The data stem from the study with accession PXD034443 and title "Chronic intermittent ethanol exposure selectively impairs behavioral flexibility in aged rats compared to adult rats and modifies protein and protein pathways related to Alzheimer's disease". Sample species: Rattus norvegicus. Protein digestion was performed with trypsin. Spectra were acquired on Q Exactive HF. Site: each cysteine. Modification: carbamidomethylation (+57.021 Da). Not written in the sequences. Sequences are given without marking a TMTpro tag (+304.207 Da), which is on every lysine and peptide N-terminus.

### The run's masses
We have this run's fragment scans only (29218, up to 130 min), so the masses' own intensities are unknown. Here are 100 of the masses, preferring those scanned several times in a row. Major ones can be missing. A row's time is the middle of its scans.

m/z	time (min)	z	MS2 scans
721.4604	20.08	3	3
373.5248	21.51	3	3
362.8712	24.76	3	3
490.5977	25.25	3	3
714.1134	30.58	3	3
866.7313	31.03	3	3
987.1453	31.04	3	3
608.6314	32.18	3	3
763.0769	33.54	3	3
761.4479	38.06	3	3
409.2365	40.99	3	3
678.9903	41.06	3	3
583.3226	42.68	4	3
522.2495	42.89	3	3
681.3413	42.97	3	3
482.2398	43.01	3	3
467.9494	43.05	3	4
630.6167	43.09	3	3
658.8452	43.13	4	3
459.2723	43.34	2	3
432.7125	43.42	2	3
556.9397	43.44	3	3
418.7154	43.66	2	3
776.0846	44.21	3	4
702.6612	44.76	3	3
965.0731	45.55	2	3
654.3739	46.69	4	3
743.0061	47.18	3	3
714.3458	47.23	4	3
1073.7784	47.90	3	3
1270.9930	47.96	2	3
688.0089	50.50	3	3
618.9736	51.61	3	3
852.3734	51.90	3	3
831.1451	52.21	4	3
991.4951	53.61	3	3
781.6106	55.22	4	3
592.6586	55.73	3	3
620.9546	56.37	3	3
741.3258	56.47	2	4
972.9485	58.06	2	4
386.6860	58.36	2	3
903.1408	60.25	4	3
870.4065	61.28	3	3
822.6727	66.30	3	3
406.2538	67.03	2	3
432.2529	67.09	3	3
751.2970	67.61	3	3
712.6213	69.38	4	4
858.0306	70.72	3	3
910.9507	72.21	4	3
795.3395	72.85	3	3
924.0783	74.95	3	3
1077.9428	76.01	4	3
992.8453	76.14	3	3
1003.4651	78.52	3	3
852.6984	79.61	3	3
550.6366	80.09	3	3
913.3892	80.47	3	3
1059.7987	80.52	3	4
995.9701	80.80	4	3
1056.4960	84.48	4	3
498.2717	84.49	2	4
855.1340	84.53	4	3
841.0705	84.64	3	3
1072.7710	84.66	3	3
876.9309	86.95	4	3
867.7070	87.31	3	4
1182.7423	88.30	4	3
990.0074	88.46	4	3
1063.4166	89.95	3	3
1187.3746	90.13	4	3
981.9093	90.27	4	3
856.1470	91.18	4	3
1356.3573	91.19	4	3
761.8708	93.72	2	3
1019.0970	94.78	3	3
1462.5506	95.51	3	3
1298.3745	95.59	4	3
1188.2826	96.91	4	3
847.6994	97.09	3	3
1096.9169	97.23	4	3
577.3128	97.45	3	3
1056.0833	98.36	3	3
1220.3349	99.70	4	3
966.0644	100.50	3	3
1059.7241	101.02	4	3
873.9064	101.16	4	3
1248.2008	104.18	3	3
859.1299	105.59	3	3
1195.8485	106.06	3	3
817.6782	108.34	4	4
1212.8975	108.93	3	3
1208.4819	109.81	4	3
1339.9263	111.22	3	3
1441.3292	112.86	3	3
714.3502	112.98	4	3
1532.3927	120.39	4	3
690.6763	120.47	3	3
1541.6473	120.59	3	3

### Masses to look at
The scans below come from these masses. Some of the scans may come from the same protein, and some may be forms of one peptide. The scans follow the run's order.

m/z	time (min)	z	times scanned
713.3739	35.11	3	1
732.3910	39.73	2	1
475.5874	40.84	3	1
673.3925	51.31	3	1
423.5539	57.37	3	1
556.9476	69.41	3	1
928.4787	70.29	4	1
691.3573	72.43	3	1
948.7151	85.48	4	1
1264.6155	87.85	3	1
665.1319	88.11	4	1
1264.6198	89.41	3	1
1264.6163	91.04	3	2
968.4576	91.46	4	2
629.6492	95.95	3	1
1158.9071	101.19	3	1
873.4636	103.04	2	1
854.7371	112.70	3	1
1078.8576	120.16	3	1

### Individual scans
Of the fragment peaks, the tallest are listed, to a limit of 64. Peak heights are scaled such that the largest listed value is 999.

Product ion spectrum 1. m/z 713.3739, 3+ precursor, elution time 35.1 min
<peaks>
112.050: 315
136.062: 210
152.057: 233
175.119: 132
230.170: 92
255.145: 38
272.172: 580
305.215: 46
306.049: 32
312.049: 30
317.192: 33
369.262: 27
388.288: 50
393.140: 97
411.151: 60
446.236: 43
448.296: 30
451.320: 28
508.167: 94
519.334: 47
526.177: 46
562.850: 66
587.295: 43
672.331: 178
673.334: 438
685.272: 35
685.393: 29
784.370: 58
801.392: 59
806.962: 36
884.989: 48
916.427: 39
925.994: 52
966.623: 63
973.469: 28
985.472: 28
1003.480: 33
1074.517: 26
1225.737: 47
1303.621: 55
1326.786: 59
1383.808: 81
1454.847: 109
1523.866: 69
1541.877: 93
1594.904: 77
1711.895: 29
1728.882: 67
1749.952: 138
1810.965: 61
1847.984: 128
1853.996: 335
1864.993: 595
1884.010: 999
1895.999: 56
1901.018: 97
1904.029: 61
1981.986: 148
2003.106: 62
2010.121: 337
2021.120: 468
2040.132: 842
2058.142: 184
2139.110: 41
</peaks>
Possible identities:
* KGTAASTTGASASS(+79.97)PR | 0.60
* KGTAASTTGAS(+79.97)ASSPR | 0.35
From: Treacher Collins Franceschetti syndrome 1, homolog (Predicted), isoform CRA_a (Tcof1_predicted, A6IXE0)
Labelled peaks (top candidate): [(175.119, "y1"), (255.145, "y2-NH3"), (272.172, "y2"), (305.215, "whole tag"), (369.262, "b1++"), (448.296, "b3++"), (519.334, "b5++"), (562.850, "b6++"), (806.962, "b12++"), (884.989, "b14-H3PO4++"), (966.623, "b4"), (1003.480, "y11-H3PO4"), (1074.517, "y12-H3PO4"), (1225.737, "b7"), (1303.621, "y15-H3PO4"), (1326.786, "b8"), (1383.808, "b9"), (1454.847, "b10"), (1523.866, "b11-H2O"), (1541.877, "b11"), (1594.904, "b12-H2O")]

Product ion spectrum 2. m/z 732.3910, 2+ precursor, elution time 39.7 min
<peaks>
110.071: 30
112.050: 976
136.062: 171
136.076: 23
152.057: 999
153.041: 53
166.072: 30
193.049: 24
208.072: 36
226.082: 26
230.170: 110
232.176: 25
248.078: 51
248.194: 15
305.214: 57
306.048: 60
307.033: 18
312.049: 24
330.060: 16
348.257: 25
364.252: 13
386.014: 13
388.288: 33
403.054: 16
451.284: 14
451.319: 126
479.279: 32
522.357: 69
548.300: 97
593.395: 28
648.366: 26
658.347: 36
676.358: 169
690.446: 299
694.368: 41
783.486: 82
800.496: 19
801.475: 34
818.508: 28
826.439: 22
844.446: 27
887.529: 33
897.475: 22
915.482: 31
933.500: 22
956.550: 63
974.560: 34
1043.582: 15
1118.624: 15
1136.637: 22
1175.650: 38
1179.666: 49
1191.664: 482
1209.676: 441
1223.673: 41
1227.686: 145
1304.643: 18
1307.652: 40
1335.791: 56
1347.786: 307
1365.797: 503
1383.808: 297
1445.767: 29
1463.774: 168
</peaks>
Possible identities:
* SSS(+79.97)QPAAK | 0.95
From: Metastasis-associated gene family, member 2 (Mta2, B2GV01)
Labelled peaks: [(305.214, "whole tag"), (364.252, "a1"), (451.284, "a2"), (451.319, "y1"), (479.279, "b2"), (522.357, "y2"), (548.300, "b3-H3PO4"), (593.395, "y3"), (676.358, "b4-H3PO4"), (690.446, "y4"), (801.475, "y5-NH3"), (818.508, "y5"), (844.446, "b6-H3PO4"), (887.529, "y6-H3PO4"), (915.482, "b7-H3PO4"), (974.560, "y7-H3PO4"), (1463.774, "p")]

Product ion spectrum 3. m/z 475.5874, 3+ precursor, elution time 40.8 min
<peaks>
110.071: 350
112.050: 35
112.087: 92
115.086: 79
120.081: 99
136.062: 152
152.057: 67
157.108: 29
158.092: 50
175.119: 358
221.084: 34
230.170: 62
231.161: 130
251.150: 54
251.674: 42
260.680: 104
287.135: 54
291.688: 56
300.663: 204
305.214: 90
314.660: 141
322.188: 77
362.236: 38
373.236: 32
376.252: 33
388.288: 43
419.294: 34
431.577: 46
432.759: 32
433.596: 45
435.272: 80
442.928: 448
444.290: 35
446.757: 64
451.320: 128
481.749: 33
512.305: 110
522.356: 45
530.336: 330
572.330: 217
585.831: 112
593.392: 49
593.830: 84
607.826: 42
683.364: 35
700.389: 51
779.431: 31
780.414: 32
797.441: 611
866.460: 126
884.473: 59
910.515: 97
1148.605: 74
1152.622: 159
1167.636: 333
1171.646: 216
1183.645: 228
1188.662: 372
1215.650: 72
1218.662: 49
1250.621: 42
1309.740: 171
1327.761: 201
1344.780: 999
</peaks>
Possible identities:
* RS(+79.97)PQHLFR | 0.99
From: Adenylate cyclase type 2 (Adcy2, P26769)
Labelled peaks: [(110.071, "imm(H)"), (112.087, "imm(R-NH3)"), (120.081, "imm(F)"), (157.108, "y1-H2O"), (158.092, "y1-NH3"), (175.119, "y1"), (231.161, "b1++"), (305.214, "whole tag"), (314.660, "b2++"), (322.188, "y2"), (435.272, "y3"), (442.928, "p-H3PO4+++"), (446.757, "b5-H3PO4++"), (530.336, "b2-H3PO4"), (572.330, "y4"), (683.364, "y5-NH3"), (700.389, "y5"), (780.414, "y6-NH3"), (797.441, "y6"), (866.460, "y7-H3PO4")]

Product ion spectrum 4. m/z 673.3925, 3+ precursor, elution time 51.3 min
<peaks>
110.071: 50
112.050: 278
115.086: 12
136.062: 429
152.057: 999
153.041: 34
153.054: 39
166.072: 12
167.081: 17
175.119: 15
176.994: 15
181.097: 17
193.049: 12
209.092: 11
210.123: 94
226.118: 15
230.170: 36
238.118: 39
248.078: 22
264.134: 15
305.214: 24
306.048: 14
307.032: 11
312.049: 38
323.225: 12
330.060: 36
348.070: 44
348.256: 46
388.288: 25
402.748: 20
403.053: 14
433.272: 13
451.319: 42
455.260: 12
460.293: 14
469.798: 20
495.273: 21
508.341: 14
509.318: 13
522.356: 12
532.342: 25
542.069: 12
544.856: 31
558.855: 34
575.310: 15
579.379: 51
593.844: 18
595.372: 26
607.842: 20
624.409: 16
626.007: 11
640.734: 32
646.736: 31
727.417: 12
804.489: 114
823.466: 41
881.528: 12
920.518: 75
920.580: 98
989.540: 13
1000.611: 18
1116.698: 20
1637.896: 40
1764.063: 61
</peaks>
Possible identities:
* GKGS(+79.97)PVPQGAK | 0.90
From: Treacher Collins Franceschetti syndrome 1, homolog (Predicted), isoform CRA_a (Tcof1_predicted, A6IXE0)
Labelled peaks: [(305.214, "whole tag"), (402.748, "y5++"), (451.319, "y1"), (509.318, "b5-H3PO4++"), (522.356, "y2"), (558.855, "b6-H3PO4++"), (579.379, "y3"), (607.842, "b6++"), (640.734, "p-H3PO4+++"), (804.489, "y5"), (920.580, "b4-H3PO4"), (1000.611, "y7"), (1116.698, "b6-H3PO4")]

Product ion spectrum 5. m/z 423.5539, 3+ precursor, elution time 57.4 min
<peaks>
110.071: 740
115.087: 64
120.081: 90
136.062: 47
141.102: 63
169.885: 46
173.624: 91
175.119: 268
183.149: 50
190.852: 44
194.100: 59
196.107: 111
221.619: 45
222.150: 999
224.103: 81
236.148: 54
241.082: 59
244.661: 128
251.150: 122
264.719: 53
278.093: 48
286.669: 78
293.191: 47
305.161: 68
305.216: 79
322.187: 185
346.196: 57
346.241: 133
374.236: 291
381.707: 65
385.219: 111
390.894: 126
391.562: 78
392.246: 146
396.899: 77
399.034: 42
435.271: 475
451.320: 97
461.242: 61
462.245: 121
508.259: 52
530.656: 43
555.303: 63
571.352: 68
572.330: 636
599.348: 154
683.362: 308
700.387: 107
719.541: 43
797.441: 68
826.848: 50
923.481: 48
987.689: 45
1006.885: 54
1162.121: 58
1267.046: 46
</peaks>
Compared with scan 3, this peptide measures about 156.10 Da lighter. The peaks in common include scan 3's y1, y2, y3, y4, y5 and y6.
Possible identities:
* S(+79.97)PQHLFR | 0.99
From: Adenylate cyclase type 2 (Adcy2, P26769)
Labelled peaks: [(110.071, "imm(H)"), (120.081, "imm(F)"), (175.119, "y1"), (251.150, "internal-HL"), (286.669, "y4++"), (305.161, "y2-NH3"), (305.216, "whole tag"), (322.187, "y2"), (390.894, "p-H3PO4+++"), (435.271, "y3"), (555.303, "y4-NH3"), (572.330, "y4"), (599.348, "b3-H3PO4"), (683.362, "y5-NH3"), (700.387, "y5"), (797.441, "y6")]

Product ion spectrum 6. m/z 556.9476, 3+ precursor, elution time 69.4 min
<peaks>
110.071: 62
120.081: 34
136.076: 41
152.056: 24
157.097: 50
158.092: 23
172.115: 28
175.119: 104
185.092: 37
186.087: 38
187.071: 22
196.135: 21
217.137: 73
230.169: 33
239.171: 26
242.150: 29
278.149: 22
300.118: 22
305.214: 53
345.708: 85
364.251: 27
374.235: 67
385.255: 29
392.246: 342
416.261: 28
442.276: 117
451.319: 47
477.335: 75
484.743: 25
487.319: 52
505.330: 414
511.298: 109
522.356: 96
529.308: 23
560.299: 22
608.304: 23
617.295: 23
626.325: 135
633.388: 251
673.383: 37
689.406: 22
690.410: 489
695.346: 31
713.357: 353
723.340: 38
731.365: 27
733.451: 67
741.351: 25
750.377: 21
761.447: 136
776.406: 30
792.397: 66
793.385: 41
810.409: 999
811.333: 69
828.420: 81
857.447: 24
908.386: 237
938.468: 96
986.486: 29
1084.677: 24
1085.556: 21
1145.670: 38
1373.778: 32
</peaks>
Possible identities:
* SIQGAPSDS(+79.97)GPLR | 0.90
* SIQGAPS(+79.97)DSGPLR | 0.10
From: Amphiphysin (Amph, O08838)
Labelled peaks (top candidate): [(157.097, "internal-PS-CO"), (158.092, "y1-NH3"), (175.119, "y1"), (185.092, "internal-PS"), (186.087, "internal-QG"), (242.150, "internal-IQ"), (300.118, "internal-PSD"), (305.214, "whole tag"), (364.251, "a1"), (385.255, "y3"), (392.246, "b1"), (442.276, "y4"), (477.335, "a2"), (487.319, "b2-H2O"), (505.330, "b2"), (511.298, "y5-H3PO4"), (626.325, "y6-H3PO4"), (633.388, "b3"), (673.383, "b4-NH3"), (690.410, "b4"), (713.357, "y7-H3PO4"), (733.451, "a5"), (761.447, "b5"), (810.409, "y8-H3PO4"), (811.333, "y7"), (908.386, "y8"), (938.468, "y10-H3PO4")]

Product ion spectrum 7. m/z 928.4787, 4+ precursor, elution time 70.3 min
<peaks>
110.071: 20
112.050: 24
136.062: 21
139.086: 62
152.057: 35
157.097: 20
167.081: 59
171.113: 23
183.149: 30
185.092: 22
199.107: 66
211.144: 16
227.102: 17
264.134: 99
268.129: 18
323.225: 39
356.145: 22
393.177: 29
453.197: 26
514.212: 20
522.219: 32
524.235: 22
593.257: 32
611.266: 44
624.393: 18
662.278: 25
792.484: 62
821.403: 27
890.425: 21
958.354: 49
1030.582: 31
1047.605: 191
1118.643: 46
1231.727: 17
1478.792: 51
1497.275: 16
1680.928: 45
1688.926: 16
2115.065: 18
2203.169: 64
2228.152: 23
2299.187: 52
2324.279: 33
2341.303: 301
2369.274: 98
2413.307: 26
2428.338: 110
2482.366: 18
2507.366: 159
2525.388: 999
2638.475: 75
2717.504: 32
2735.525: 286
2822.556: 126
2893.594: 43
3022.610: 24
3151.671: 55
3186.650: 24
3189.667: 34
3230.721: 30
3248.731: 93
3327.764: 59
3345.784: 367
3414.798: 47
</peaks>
Possible identities:
* TPS(+79.97)PPEEASPLPSPTASPNHTLAPASPAPVRPR | 0.15
* TPSPPEEASPLPS(+79.97)PTASPNHTLAPASPAPVRPR | 0.15
* TPSPPEEASPLPSPTAS(+79.97)PNHTLAPASPAPVRPR | 0.10
* TPSPPEEAS(+79.97)PLPSPTASPNHTLAPASPAPVRPR | 0.10
From: Amphiphysin (Amph, O08838), if the peptide is right
Labelled peaks (top candidate): [(110.071, "imm(H)"), (624.393, "y5"), (792.484, "y7"), (1030.582, "y10-NH3"), (1047.605, "y10"), (1118.643, "y11"), (1231.727, "y12"), (1680.928, "y16"), (2203.169, "y22-H2O"), (2413.307, "y24-H2O")]

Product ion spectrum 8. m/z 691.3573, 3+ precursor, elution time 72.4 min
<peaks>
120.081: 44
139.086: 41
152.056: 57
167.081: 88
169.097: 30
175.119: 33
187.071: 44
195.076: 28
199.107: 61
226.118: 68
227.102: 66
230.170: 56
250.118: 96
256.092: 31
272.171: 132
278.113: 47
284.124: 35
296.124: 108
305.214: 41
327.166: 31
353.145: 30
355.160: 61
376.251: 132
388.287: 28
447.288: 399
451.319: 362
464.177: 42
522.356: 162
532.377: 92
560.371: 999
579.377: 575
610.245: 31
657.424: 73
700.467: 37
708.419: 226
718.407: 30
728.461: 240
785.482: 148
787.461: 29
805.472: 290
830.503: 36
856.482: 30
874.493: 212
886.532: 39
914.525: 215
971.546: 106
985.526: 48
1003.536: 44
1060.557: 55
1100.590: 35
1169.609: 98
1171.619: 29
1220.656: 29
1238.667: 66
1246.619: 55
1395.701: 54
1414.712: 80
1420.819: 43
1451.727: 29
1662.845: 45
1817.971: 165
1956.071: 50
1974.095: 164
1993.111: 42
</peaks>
Possible identities:
* AALPAGEGES(+79.97)PEGAK | 0.99
From: Amphiphysin (Amph, O08838)
Labelled peaks: [(169.097, "internal-PA"), (187.071, "internal-GE"), (199.107, "internal-PE-CO"), (226.118, "internal-PAG"), (227.102, "internal-PE"), (284.124, "internal-PEG"), (305.214, "whole tag"), (355.160, "internal-PAGE"), (376.251, "b1"), (447.288, "b2"), (451.319, "y1"), (522.356, "y2"), (532.377, "a3"), (560.371, "b3"), (579.377, "y3"), (657.424, "b4"), (700.467, "a5"), (708.419, "y4"), (728.461, "b5"), (785.482, "b6"), (787.461, "y5-H2O"), (805.472, "y5"), (874.493, "y6-H3PO4"), (886.532, "a7"), (914.525, "b7"), (971.546, "b8"), (1003.536, "y7-H3PO4"), (1060.557, "y8-H3PO4"), (1100.590, "b9"), (1169.609, "b10-H3PO4"), (1246.619, "y10-H3PO4"), (1395.701, "b12-H3PO4"), (1414.712, "y12-H3PO4")]

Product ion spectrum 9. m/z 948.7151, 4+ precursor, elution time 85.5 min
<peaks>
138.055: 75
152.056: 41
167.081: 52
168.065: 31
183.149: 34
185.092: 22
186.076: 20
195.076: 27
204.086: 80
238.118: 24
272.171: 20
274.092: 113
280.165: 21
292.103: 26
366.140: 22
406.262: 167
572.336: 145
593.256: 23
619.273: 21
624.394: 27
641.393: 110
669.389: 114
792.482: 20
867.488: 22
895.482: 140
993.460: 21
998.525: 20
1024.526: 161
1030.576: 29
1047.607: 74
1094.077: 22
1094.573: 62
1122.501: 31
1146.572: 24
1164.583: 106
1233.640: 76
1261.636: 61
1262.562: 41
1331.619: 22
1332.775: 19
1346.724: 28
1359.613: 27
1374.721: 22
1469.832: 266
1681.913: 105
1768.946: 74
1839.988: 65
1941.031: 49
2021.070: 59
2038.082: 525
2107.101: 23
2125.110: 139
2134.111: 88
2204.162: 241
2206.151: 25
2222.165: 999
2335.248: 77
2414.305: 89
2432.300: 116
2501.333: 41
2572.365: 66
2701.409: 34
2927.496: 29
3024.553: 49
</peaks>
Possible identities:
* TPS(+79.97)PPEEAS(+79.97)PLPSPTASPN(+0.98)HTLAPASPAPVRPR | 0.90
From: Amphiphysin (Amph, O08838)
Labelled peaks: [(167.081, "internal-PS-H2O"), (185.092, "internal-PS"), (272.171, "y2"), (406.262, "b1"), (572.336, "b3-H3PO4"), (624.394, "y5"), (669.389, "b4-H3PO4"), (792.482, "y7"), (895.482, "b6-H3PO4"), (993.460, "b6"), (1024.526, "b7-H3PO4"), (1030.576, "y10-NH3"), (1047.607, "y10"), (1122.501, "b7"), (1262.562, "b9-H3PO4"), (1332.775, "y13"), (1359.613, "b10-H3PO4"), (1469.832, "y14"), (1681.913, "y16"), (1768.946, "y17"), (1839.988, "y18"), (1941.031, "y19"), (2021.070, "y20-NH3"), (2038.082, "y20"), (2107.101, "y21-H2O"), (2125.110, "y21"), (2204.162, "y22-H2O"), (2222.165, "y22"), (2335.248, "y23"), (2414.305, "y24-H2O"), (2432.300, "y24"), (2501.333, "y25-H3PO4"), (2572.365, "y26-H3PO4"), (2701.409, "y27-H3PO4"), (2927.496, "y29-H3PO4"), (3024.553, "y30-H3PO4")]

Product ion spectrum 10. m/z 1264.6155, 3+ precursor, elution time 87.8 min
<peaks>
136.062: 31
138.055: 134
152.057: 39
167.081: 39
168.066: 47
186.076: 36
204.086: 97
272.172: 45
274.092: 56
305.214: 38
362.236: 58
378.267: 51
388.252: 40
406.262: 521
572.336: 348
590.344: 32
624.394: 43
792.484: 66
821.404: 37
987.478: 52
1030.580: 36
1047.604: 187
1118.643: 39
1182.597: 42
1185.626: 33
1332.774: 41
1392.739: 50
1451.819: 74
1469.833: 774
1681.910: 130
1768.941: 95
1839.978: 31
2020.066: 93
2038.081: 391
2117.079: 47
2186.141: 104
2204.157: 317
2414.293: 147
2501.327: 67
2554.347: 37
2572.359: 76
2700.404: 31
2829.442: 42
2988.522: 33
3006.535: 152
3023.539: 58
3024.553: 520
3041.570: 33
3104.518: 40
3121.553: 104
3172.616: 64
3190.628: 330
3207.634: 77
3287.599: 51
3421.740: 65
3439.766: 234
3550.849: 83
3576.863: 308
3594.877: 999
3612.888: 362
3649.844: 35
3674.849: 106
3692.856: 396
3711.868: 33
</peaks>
Same neutral mass as scan 9, at another charge, but 2 min later. A modification may sit on another residue here, which would move the fragments between the two sites. Recurring here: scan 9's y5, y7, y10, y13, y14, y16, y17 and y18.
Possible identities:
* TPSPPEEAS(+79.97)PLPSPT(+79.97)ASPN(+0.98)HTLAPASPAPVRPR | 0.90
From: Amphiphysin (Amph, O08838)
Labelled peaks: [(272.172, "y2"), (305.214, "whole tag"), (378.267, "a1"), (406.262, "b1"), (572.336, "b3-H2O"), (590.344, "b3"), (624.394, "y5"), (792.484, "y7"), (1030.580, "y10-NH3"), (1047.604, "y10"), (1118.643, "y11"), (1182.597, "b9-H3PO4"), (1332.774, "y13"), (1392.739, "b11-H3PO4"), (1451.819, "y14-H2O"), (1469.833, "y14"), (1681.910, "y16"), (1768.941, "y17"), (1839.978, "y18"), (2020.066, "y20-H3PO4"), (2204.157, "y22-H3PO4"), (2414.293, "y24-H3PO4"), (3104.518, "y30-H3PO4")]

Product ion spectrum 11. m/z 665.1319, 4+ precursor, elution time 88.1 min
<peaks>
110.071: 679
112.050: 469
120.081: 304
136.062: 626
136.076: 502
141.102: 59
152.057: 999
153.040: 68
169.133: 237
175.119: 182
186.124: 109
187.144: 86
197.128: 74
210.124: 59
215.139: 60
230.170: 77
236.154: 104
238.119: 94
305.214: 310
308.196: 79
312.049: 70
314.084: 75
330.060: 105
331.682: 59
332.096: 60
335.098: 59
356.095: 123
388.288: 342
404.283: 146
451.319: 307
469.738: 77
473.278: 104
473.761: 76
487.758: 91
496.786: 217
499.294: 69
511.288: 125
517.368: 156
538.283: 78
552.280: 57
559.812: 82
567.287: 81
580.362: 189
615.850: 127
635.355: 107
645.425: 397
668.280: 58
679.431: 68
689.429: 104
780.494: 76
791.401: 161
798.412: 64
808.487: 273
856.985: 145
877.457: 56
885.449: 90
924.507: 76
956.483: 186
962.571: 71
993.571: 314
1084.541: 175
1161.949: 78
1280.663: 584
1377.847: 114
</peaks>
Possible identities:
* VLQYHKPVQASYFEALR | 0.99
From: Diphosphoinositol polyphosphate phosphohydrolase 1 (Nudt3, Q566C7)
Labelled peaks: [(110.071, "imm(H)"), (120.081, "imm(F)"), (136.076, "imm(Y)"), (175.119, "y1"), (305.214, "whole tag"), (404.283, "b1"), (469.738, "y8-H2O++"), (473.278, "b5++"), (517.368, "b2"), (635.355, "y5"), (645.425, "b3"), (689.429, "b6++"), (780.494, "a4"), (798.412, "y6"), (808.487, "b4"), (856.985, "y12++"), (885.449, "y7"), (956.483, "y8"), (1084.541, "y9"), (1280.663, "y11"), (1377.847, "b6")]

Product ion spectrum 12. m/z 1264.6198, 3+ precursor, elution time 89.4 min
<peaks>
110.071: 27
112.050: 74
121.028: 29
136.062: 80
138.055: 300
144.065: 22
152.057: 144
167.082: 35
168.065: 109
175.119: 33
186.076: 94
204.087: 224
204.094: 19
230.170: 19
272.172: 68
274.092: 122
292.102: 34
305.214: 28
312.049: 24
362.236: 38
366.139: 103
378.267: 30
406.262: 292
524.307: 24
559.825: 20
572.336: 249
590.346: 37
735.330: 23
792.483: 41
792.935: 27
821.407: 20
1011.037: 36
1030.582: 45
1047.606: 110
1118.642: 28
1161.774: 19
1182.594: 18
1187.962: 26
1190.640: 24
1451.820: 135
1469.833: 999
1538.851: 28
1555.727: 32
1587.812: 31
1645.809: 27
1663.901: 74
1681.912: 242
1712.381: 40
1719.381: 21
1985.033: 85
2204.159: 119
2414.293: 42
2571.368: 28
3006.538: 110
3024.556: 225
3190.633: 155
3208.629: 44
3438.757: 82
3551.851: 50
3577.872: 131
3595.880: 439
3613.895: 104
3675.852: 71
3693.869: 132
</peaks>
Same neutral mass as scan 9, at another charge, but 4 min later. A modification may sit on another residue here, which would move the fragments between the two sites. Shared peaks include that scan's b1, y2, y7, y10, y14 and y16.
Possible identities:
* TPSPPEEAS(+79.97)PLPS(+79.97)PTASPN(+0.98)HTLAPASPAPVRPR | 0.90
From: Amphiphysin (Amph, O08838)
Labelled peaks: [(110.071, "imm(H)"), (175.119, "y1"), (272.172, "y2"), (305.214, "whole tag"), (378.267, "a1"), (406.262, "b1"), (524.307, "y10++"), (559.825, "y11++"), (572.336, "b3-H2O"), (590.346, "b3"), (792.483, "y7"), (792.935, "y15++"), (1011.037, "y20-NH3++"), (1030.582, "y10-NH3"), (1047.606, "y10"), (1118.642, "y11"), (1182.594, "b9-H3PO4"), (1451.820, "y14-H2O"), (1469.833, "y14"), (1663.901, "y16-H2O"), (1681.912, "y16"), (2204.159, "y22-H3PO4"), (2414.293, "y24-H3PO4")]

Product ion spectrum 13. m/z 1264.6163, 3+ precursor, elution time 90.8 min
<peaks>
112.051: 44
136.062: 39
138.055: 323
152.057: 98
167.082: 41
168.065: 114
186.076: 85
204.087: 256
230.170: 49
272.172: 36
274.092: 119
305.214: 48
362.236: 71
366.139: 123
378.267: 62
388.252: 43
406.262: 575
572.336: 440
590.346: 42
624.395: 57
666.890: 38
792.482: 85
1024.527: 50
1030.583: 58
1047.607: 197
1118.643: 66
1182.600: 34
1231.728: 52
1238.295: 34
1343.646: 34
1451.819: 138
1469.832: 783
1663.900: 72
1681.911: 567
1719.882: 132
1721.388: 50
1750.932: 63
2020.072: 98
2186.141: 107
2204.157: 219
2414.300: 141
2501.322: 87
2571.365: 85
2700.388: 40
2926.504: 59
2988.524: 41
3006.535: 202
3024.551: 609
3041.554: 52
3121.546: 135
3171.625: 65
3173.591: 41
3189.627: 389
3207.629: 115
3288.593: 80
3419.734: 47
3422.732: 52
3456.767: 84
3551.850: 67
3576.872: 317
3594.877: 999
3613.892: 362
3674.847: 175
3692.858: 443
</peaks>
Possible identities:
* TPS(+79.97)PPEEAS(+79.97)PLPSPTASPNHTLAPASPAPVRPR picked at isotope +1 | 0.70
* TPS(+79.97)PPEEASPLPS(+79.97)PTASPNHTLAPASPAPVRPR picked at isotope +1 | 0.15
From: Amphiphysin (Amph, O08838)
Labelled peaks (top candidate): [(272.172, "y2"), (305.214, "whole tag"), (378.267, "a1"), (406.262, "b1"), (572.336, "b3-H3PO4"), (624.395, "y5"), (666.890, "y13++"), (792.482, "y7"), (1024.527, "b7-H3PO4"), (1030.583, "y10-NH3"), (1047.607, "y10"), (1118.643, "y11"), (1231.728, "y12"), (1451.819, "y14-H2O"), (1469.832, "y14"), (1663.900, "y16-NH3"), (1750.932, "y17-NH3"), (2020.072, "y20-NH3"), (2204.157, "y22-NH3"), (2414.300, "y24-NH3"), (2571.365, "y26-H3PO4"), (2926.504, "y29-H3PO4"), (3121.546, "y30")]

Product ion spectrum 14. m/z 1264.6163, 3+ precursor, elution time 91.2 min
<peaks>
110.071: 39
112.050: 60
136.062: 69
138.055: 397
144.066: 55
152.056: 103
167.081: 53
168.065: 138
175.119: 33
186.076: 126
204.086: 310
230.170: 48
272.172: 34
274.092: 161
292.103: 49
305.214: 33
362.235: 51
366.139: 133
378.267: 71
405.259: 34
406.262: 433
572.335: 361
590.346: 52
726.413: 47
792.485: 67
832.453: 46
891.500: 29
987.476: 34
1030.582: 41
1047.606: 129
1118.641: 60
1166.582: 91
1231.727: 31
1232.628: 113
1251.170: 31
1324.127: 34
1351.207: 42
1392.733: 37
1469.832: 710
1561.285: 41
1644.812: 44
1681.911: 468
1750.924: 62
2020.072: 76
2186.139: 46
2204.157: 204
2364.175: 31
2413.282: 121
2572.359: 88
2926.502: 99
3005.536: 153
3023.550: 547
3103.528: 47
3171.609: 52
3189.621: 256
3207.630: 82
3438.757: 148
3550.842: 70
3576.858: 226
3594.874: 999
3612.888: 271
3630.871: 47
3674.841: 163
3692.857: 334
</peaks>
The same precursor as scan 10, but 3 min later. A modification may sit on another residue here, which would move the fragments between the two sites. Recurring here: scan 10's b1, y2, y7, y10, y11, y14 and y16.
Possible identities:
* TPS(+79.97)PPEEAS(+79.97)PLPSPTASPN(+0.98)HTLAPASPAPVRPR | 0.90
From: Amphiphysin (Amph, O08838)
Labelled peaks: [(110.071, "imm(H)"), (175.119, "y1"), (272.172, "y2"), (305.214, "whole tag"), (378.267, "a1"), (406.262, "b1"), (572.335, "b3-H3PO4"), (726.413, "y14-H2O++"), (792.485, "y7"), (832.453, "y16-H2O++"), (1030.582, "y10-NH3"), (1047.606, "y10"), (1118.641, "y11"), (1231.727, "y12"), (1251.170, "y25-H3PO4++"), (1324.127, "b23-H3PO4++"), (1351.207, "y27-H3PO4++"), (1469.832, "y14"), (1644.812, "y32-H3PO4++"), (1681.911, "y16"), (1750.924, "y17-H2O"), (2020.072, "y20-H2O"), (2204.157, "y22-H2O"), (2572.359, "y26-H3PO4")]

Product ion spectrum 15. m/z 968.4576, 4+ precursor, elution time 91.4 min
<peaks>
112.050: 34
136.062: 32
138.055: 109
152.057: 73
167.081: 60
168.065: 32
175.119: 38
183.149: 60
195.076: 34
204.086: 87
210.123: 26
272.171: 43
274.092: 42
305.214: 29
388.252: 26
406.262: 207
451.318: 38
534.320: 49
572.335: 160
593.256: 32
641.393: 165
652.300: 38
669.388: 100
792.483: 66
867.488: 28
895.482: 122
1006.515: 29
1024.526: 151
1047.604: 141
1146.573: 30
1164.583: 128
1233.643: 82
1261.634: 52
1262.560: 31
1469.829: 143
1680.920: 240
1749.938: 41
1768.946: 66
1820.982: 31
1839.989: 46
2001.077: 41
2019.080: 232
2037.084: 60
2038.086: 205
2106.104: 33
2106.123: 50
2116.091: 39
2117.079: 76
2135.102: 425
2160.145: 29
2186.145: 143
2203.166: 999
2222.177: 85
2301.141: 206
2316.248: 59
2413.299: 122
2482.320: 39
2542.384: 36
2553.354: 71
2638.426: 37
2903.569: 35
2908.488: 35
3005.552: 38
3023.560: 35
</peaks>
Against scan 12, this peptide measures about 78.96 Da heavier. Shared peaks include that scan's b1, y1, y2, y7, y10 and y14.
Possible identities:
* TPS(+79.97)PPEEAS(+79.97)PLPSPTAS(+79.97)PNHTLAPASPAPVRPR | 0.80
* TPS(+79.97)PPEEAS(+79.97)PLPS(+79.97)PTASPNHTLAPASPAPVRPR | 0.10
* T(+79.97)PSPPEEAS(+79.97)PLPSPTAS(+79.97)PNHTLAPASPAPVRPR | 0.05
From: Amphiphysin (Amph, O08838)
Labelled peaks (top candidate): [(175.119, "y1"), (272.171, "y2"), (305.214, "whole tag"), (406.262, "b1"), (572.335, "b3-H3PO4"), (652.300, "b3-H2O"), (669.388, "b4-H3PO4"), (792.483, "y7"), (895.482, "b6-H3PO4"), (1024.526, "b7-H3PO4"), (1047.604, "y10"), (1262.560, "b9-H3PO4"), (1469.829, "y14"), (1680.920, "y16"), (1749.938, "y17-H3PO4"), (1820.982, "y18-H3PO4"), (2019.080, "y20-H3PO4"), (2106.123, "y21-H3PO4"), (2117.079, "y20"), (2203.166, "y22-H3PO4"), (2301.141, "y22"), (2316.248, "y23-H3PO4"), (2413.299, "y24-H3PO4")]

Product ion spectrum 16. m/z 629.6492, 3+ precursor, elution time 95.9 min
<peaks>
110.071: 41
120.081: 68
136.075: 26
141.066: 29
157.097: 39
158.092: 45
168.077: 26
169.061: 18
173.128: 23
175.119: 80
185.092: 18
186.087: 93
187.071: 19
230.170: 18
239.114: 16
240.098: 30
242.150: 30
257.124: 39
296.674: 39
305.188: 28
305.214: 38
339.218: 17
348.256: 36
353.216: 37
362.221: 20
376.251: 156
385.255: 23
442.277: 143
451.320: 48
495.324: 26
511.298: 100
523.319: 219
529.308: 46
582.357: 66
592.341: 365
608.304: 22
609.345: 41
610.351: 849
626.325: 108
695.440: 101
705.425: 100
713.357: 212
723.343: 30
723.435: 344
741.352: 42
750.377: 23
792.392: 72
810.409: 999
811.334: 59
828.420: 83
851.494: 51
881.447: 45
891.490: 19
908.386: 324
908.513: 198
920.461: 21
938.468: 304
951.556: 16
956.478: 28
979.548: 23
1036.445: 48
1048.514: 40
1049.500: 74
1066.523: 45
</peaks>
Relative to scan 6, the neutral mass is about 218.10 Da heavier. Recurring here: that scan's y1, y3, y4, y7 and y8. Moved by the same mass: that scan's b1 to 610.351 (b3 here), b2 to 723.435 (b4 here), b3 to 851.494 (b5 here), b4 to 908.513 (b6 here), b5 to 979.548 (b7 here).
Possible identities:
* AFSIQGAPSDS(+79.97)GPLR | 0.60
* AFSIQGAPS(+79.97)DSGPLR | 0.40
From: Amphiphysin (Amph, O08838)
Labelled peaks (top candidate): [(120.081, "imm(F)"), (157.097, "internal-PS-CO"), (158.092, "y1-NH3"), (175.119, "y1"), (185.092, "internal-PS"), (186.087, "internal-QG"), (242.150, "internal-IQ"), (257.124, "internal-QGA"), (305.214, "whole tag"), (348.256, "a1"), (376.251, "b1"), (385.255, "y3"), (442.277, "y4"), (495.324, "a2"), (511.298, "y5-H3PO4"), (523.319, "b2"), (582.357, "a3"), (592.341, "b3-H2O"), (610.351, "b3"), (626.325, "y6-H3PO4"), (695.440, "a4"), (705.425, "b4-H2O"), (713.357, "y7-H3PO4"), (723.435, "b4"), (810.409, "y8-H3PO4"), (811.334, "y7"), (851.494, "b5"), (881.447, "y9-H3PO4"), (891.490, "b6-NH3"), (908.386, "y8"), (908.513, "b6"), (938.468, "y10-H3PO4"), (951.556, "a7"), (979.548, "b7"), (1036.445, "y10"), (1066.523, "y11-H3PO4")]

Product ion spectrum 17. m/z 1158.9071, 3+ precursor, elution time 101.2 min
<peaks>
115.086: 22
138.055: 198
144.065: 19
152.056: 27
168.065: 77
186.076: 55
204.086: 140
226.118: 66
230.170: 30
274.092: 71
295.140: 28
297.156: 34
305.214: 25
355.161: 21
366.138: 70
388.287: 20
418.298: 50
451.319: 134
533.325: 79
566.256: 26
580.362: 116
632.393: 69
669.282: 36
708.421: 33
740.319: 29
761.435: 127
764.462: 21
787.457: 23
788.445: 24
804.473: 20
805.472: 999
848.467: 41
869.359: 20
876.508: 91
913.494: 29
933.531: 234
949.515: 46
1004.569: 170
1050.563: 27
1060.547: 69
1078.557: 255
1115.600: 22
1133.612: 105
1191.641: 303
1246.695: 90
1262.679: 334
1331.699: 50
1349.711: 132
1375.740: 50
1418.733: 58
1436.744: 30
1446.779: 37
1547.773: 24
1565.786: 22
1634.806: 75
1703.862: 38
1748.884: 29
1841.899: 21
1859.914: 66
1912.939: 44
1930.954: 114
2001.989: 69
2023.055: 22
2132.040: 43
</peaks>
Possible identities:
* IDVESTELASSES(+79.97)PQAAELEAGAPQEK | 0.99
From: Amphiphysin (Amph, O08838)
Labelled peaks: [(226.118, "internal-PQ"), (297.156, "internal-PQA"), (305.214, "whole tag"), (355.161, "internal-PQE"), (418.298, "b1"), (451.319, "y1"), (533.325, "b2"), (580.362, "y2"), (632.393, "b3"), (708.421, "y3"), (761.435, "b4"), (787.457, "y4-H2O"), (788.445, "y4-NH3"), (805.472, "y4"), (848.467, "b5"), (876.508, "y5"), (933.531, "y6"), (949.515, "b6"), (1004.569, "y7"), (1050.563, "a7"), (1060.547, "b7-H2O"), (1078.557, "b7"), (1115.600, "y8-H2O"), (1133.612, "y8"), (1191.641, "b8"), (1246.695, "y9"), (1262.679, "b9"), (1331.699, "b10-H2O"), (1349.711, "b10"), (1375.740, "y10"), (1418.733, "b11-H2O"), (1436.744, "b11"), (1446.779, "y11"), (1547.773, "b12-H2O"), (1565.786, "b12"), (1634.806, "b13-H3PO4"), (1859.914, "b15-H3PO4"), (1930.954, "b16-H3PO4"), (2001.989, "b17-H3PO4")]

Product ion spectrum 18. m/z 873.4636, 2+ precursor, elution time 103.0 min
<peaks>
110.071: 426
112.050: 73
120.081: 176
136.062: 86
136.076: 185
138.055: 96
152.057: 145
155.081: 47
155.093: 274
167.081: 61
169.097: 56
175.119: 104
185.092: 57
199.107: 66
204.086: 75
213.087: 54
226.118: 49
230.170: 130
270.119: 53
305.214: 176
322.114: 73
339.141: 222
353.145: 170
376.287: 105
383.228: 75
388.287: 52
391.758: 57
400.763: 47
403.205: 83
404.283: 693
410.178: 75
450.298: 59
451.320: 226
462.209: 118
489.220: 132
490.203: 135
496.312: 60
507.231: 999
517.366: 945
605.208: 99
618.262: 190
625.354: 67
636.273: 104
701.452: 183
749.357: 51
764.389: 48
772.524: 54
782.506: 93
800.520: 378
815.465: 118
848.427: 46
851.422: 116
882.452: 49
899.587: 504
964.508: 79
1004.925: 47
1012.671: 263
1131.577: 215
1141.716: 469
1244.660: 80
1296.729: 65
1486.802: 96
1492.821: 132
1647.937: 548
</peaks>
Possible identities:
* VIPSVVIEPAS(+79.97)NH | 0.99
From: Amphiphysin (Amph, O08838)
Labelled peaks: [(110.071, "imm(H)"), (167.081, "internal-PS-H2O"), (169.097, "internal-PA"), (185.092, "internal-PS"), (270.119, "y2"), (305.214, "whole tag"), (339.141, "y3-H3PO4"), (376.287, "a1"), (383.228, "internal-PSVV"), (404.283, "b1"), (410.178, "y4-H3PO4"), (496.312, "internal-PSVVI"), (507.231, "y5-H3PO4"), (517.366, "b2"), (605.208, "y5"), (625.354, "internal-PSVVIE"), (636.273, "y6-H3PO4"), (701.452, "b4"), (749.357, "y7-H3PO4"), (772.524, "a5"), (782.506, "b5-H2O"), (800.520, "b5"), (848.427, "y8-H3PO4"), (899.587, "b6"), (1012.671, "b7"), (1131.577, "y11-H3PO4"), (1141.716, "b8"), (1244.660, "y12-H3PO4")]

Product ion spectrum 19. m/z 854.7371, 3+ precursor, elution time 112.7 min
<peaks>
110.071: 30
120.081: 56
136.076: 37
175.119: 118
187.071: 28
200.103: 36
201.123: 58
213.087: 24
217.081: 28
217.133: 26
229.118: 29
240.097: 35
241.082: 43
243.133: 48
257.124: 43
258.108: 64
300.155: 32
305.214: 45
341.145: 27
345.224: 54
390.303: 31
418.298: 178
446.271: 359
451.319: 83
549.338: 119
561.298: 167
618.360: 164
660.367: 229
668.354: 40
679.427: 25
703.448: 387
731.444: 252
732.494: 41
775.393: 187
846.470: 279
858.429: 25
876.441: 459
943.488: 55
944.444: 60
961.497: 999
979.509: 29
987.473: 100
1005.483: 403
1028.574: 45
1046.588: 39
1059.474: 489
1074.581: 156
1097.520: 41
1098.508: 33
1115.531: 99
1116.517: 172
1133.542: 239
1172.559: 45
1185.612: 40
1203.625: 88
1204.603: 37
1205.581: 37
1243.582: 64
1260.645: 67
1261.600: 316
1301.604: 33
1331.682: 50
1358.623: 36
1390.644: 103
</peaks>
Possible identities:
* LMS(+79.97)IDDLEGAQETDVDTGLR | 0.99
From: Family with sequence similarity 124 member A (Fam124a, A0A0G2JV50)
Labelled peaks: [(175.119, "y1"), (187.071, "internal-EG"), (200.103, "internal-AQ"), (201.123, "internal-ID-CO"), (217.081, "internal-TD"), (229.118, "internal-ID"), (240.097, "internal-QE-H2O"), (243.133, "internal-LE"), (257.124, "internal-GAQ"), (258.108, "internal-QE"), (300.155, "internal-LEG"), (305.214, "whole tag"), (345.224, "y3"), (390.303, "a1"), (418.298, "b1"), (446.271, "y4"), (549.338, "b2"), (561.298, "y5"), (618.360, "b3-H3PO4"), (660.367, "y6"), (731.444, "b4-H3PO4"), (775.393, "y7"), (846.470, "b5-H3PO4"), (858.429, "y8-H2O"), (876.441, "y8"), (944.444, "b5"), (961.497, "b6-H3PO4"), (987.473, "y9-H2O"), (1005.483, "y9"), (1059.474, "b6"), (1074.581, "b7-H3PO4"), (1115.531, "y10-H2O"), (1116.517, "y10-NH3"), (1133.542, "y10"), (1172.559, "b7"), (1203.625, "b8-H3PO4"), (1243.582, "y12-H2O"), (1260.645, "b9-H3PO4"), (1261.600, "y12"), (1301.604, "b8"), (1331.682, "b10-H3PO4"), (1358.623, "b9"), (1390.644, "y13")]

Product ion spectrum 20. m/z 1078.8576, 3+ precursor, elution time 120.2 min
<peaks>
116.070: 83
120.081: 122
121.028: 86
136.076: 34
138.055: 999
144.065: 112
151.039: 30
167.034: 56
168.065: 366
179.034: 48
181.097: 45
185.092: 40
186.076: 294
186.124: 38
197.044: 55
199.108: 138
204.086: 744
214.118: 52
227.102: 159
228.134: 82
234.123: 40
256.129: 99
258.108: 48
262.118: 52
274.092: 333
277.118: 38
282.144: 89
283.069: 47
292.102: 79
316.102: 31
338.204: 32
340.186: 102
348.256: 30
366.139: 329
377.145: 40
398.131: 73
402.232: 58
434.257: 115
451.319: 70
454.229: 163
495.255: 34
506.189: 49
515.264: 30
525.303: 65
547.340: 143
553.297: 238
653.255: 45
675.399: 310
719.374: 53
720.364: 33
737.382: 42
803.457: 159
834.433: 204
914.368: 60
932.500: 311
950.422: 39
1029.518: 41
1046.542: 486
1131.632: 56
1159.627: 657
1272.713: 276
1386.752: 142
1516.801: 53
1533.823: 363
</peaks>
Possible identities:
* ELQQENIINFFEDNFVPEINVTT(+79.97)P | 0.80
* ELQQENIINFFEDNFVPEINVT(+79.97)TP | 0.15
From: Amphiphysin (Amph, O08838)
Labelled peaks (top candidate): [(116.070, "y1"), (120.081, "imm(F)"), (199.108, "y2-H3PO4"), (340.186, "internal-PEI"), (377.145, "internal-DNF"), (398.131, "y3"), (434.257, "b1"), (454.229, "internal-PEIN"), (506.189, "internal-FEDN"), (547.340, "b2"), (553.297, "internal-PEINV"), (675.399, "b3"), (803.457, "b4"), (932.500, "b5"), (950.422, "y8"), (1029.518, "b6-NH3"), (1046.542, "b6"), (1131.632, "a7"), (1159.627, "b7"), (1272.713, "b8"), (1386.752, "b9"), (1516.801, "b10-NH3"), (1533.823, "b10")]

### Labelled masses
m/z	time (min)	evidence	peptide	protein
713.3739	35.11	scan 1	KGTAASTTGASASS(+79.97)PR (site uncertain)	Treacher Collins Franceschetti syndrome 1, homolog (Predicted), isoform CRA_a (A6IXE0)
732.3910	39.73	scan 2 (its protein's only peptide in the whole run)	SSS(+79.97)QPAAK	Mta2 (rests on one peptide)
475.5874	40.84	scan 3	RS(+79.97)PQHLFR	Adcy2
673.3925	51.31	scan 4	GKGS(+79.97)PVPQGAK	Treacher Collins Franceschetti syndrome 1, homolog (Predicted), isoform CRA_a (A6IXE0)
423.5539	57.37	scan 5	S(+79.97)PQHLFR	Adcy2
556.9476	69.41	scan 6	SIQGAPSDS(+79.97)GPLR (site uncertain)	Amph
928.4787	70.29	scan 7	TPS(+79.97)PPEEASPLPSPTASPNHTLAPASPAPVRPR (only a guess)	Amph, if the peptide is right
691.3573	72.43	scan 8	AALPAGEGES(+79.97)PEGAK	Amph
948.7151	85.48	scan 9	TPS(+79.97)PPEEAS(+79.97)PLPSPTASPN(+0.98)HTLAPASPAPVRPR	Amph
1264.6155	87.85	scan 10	TPSPPEEAS(+79.97)PLPSPT(+79.97)ASPN(+0.98)HTLAPASPAPVRPR	Amph
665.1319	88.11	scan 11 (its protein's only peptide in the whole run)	VLQYHKPVQASYFEALR	Nudt3 (rests on one peptide)
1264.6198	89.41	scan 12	TPSPPEEAS(+79.97)PLPS(+79.97)PTASPN(+0.98)HTLAPASPAPVRPR	Amph
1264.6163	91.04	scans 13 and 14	TPS(+79.97)PPEEAS(+79.97)PLPSPTASPN(+0.98)HTLAPASPAPVRPR	Amph
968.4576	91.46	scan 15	TPS(+79.97)PPEEAS(+79.97)PLPSPTAS(+79.97)PNHTLAPASPAPVRPR (site uncertain)	Amph
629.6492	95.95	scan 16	AFSIQGAPSDS(+79.97)GPLR (site uncertain)	Amph
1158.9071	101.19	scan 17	IDVESTELASSES(+79.97)PQAAELEAGAPQEK	Amph
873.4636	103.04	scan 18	VIPSVVIEPAS(+79.97)NH	Amph
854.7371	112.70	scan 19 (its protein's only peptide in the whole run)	LMS(+79.97)IDDLEGAQETDVDTGLR	Fam124a (rests on one peptide)
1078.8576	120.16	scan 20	ELQQENIINFFEDNFVPEINVTT(+79.97)P (site uncertain)	Amph

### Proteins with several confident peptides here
- Scans 1 and 4: 2 peptides of Treacher Collins Franceschetti syndrome 1, homolog (Predicted), isoform CRA_a (Tcof1_predicted, A6IXE0). These scans cover residues 555-570 and 1277-1287 of its 1395 residues.
- Scans 3 and 5: 2 peptides of Adenylate cyclase type 2 (Adcy2, P26769). These scans cover residues 470-477 of its 1090 residues.
- Scans 6, 8, 9, 10, 12, 13, 14, 15, 16, 17, 18 and 20: 7 peptides of Amphiphysin (Amph, O08838). These scans cover residues 242-256, 260-292, 314-337 and 487-541 of its 683 residues. Scan 7 may belong here too.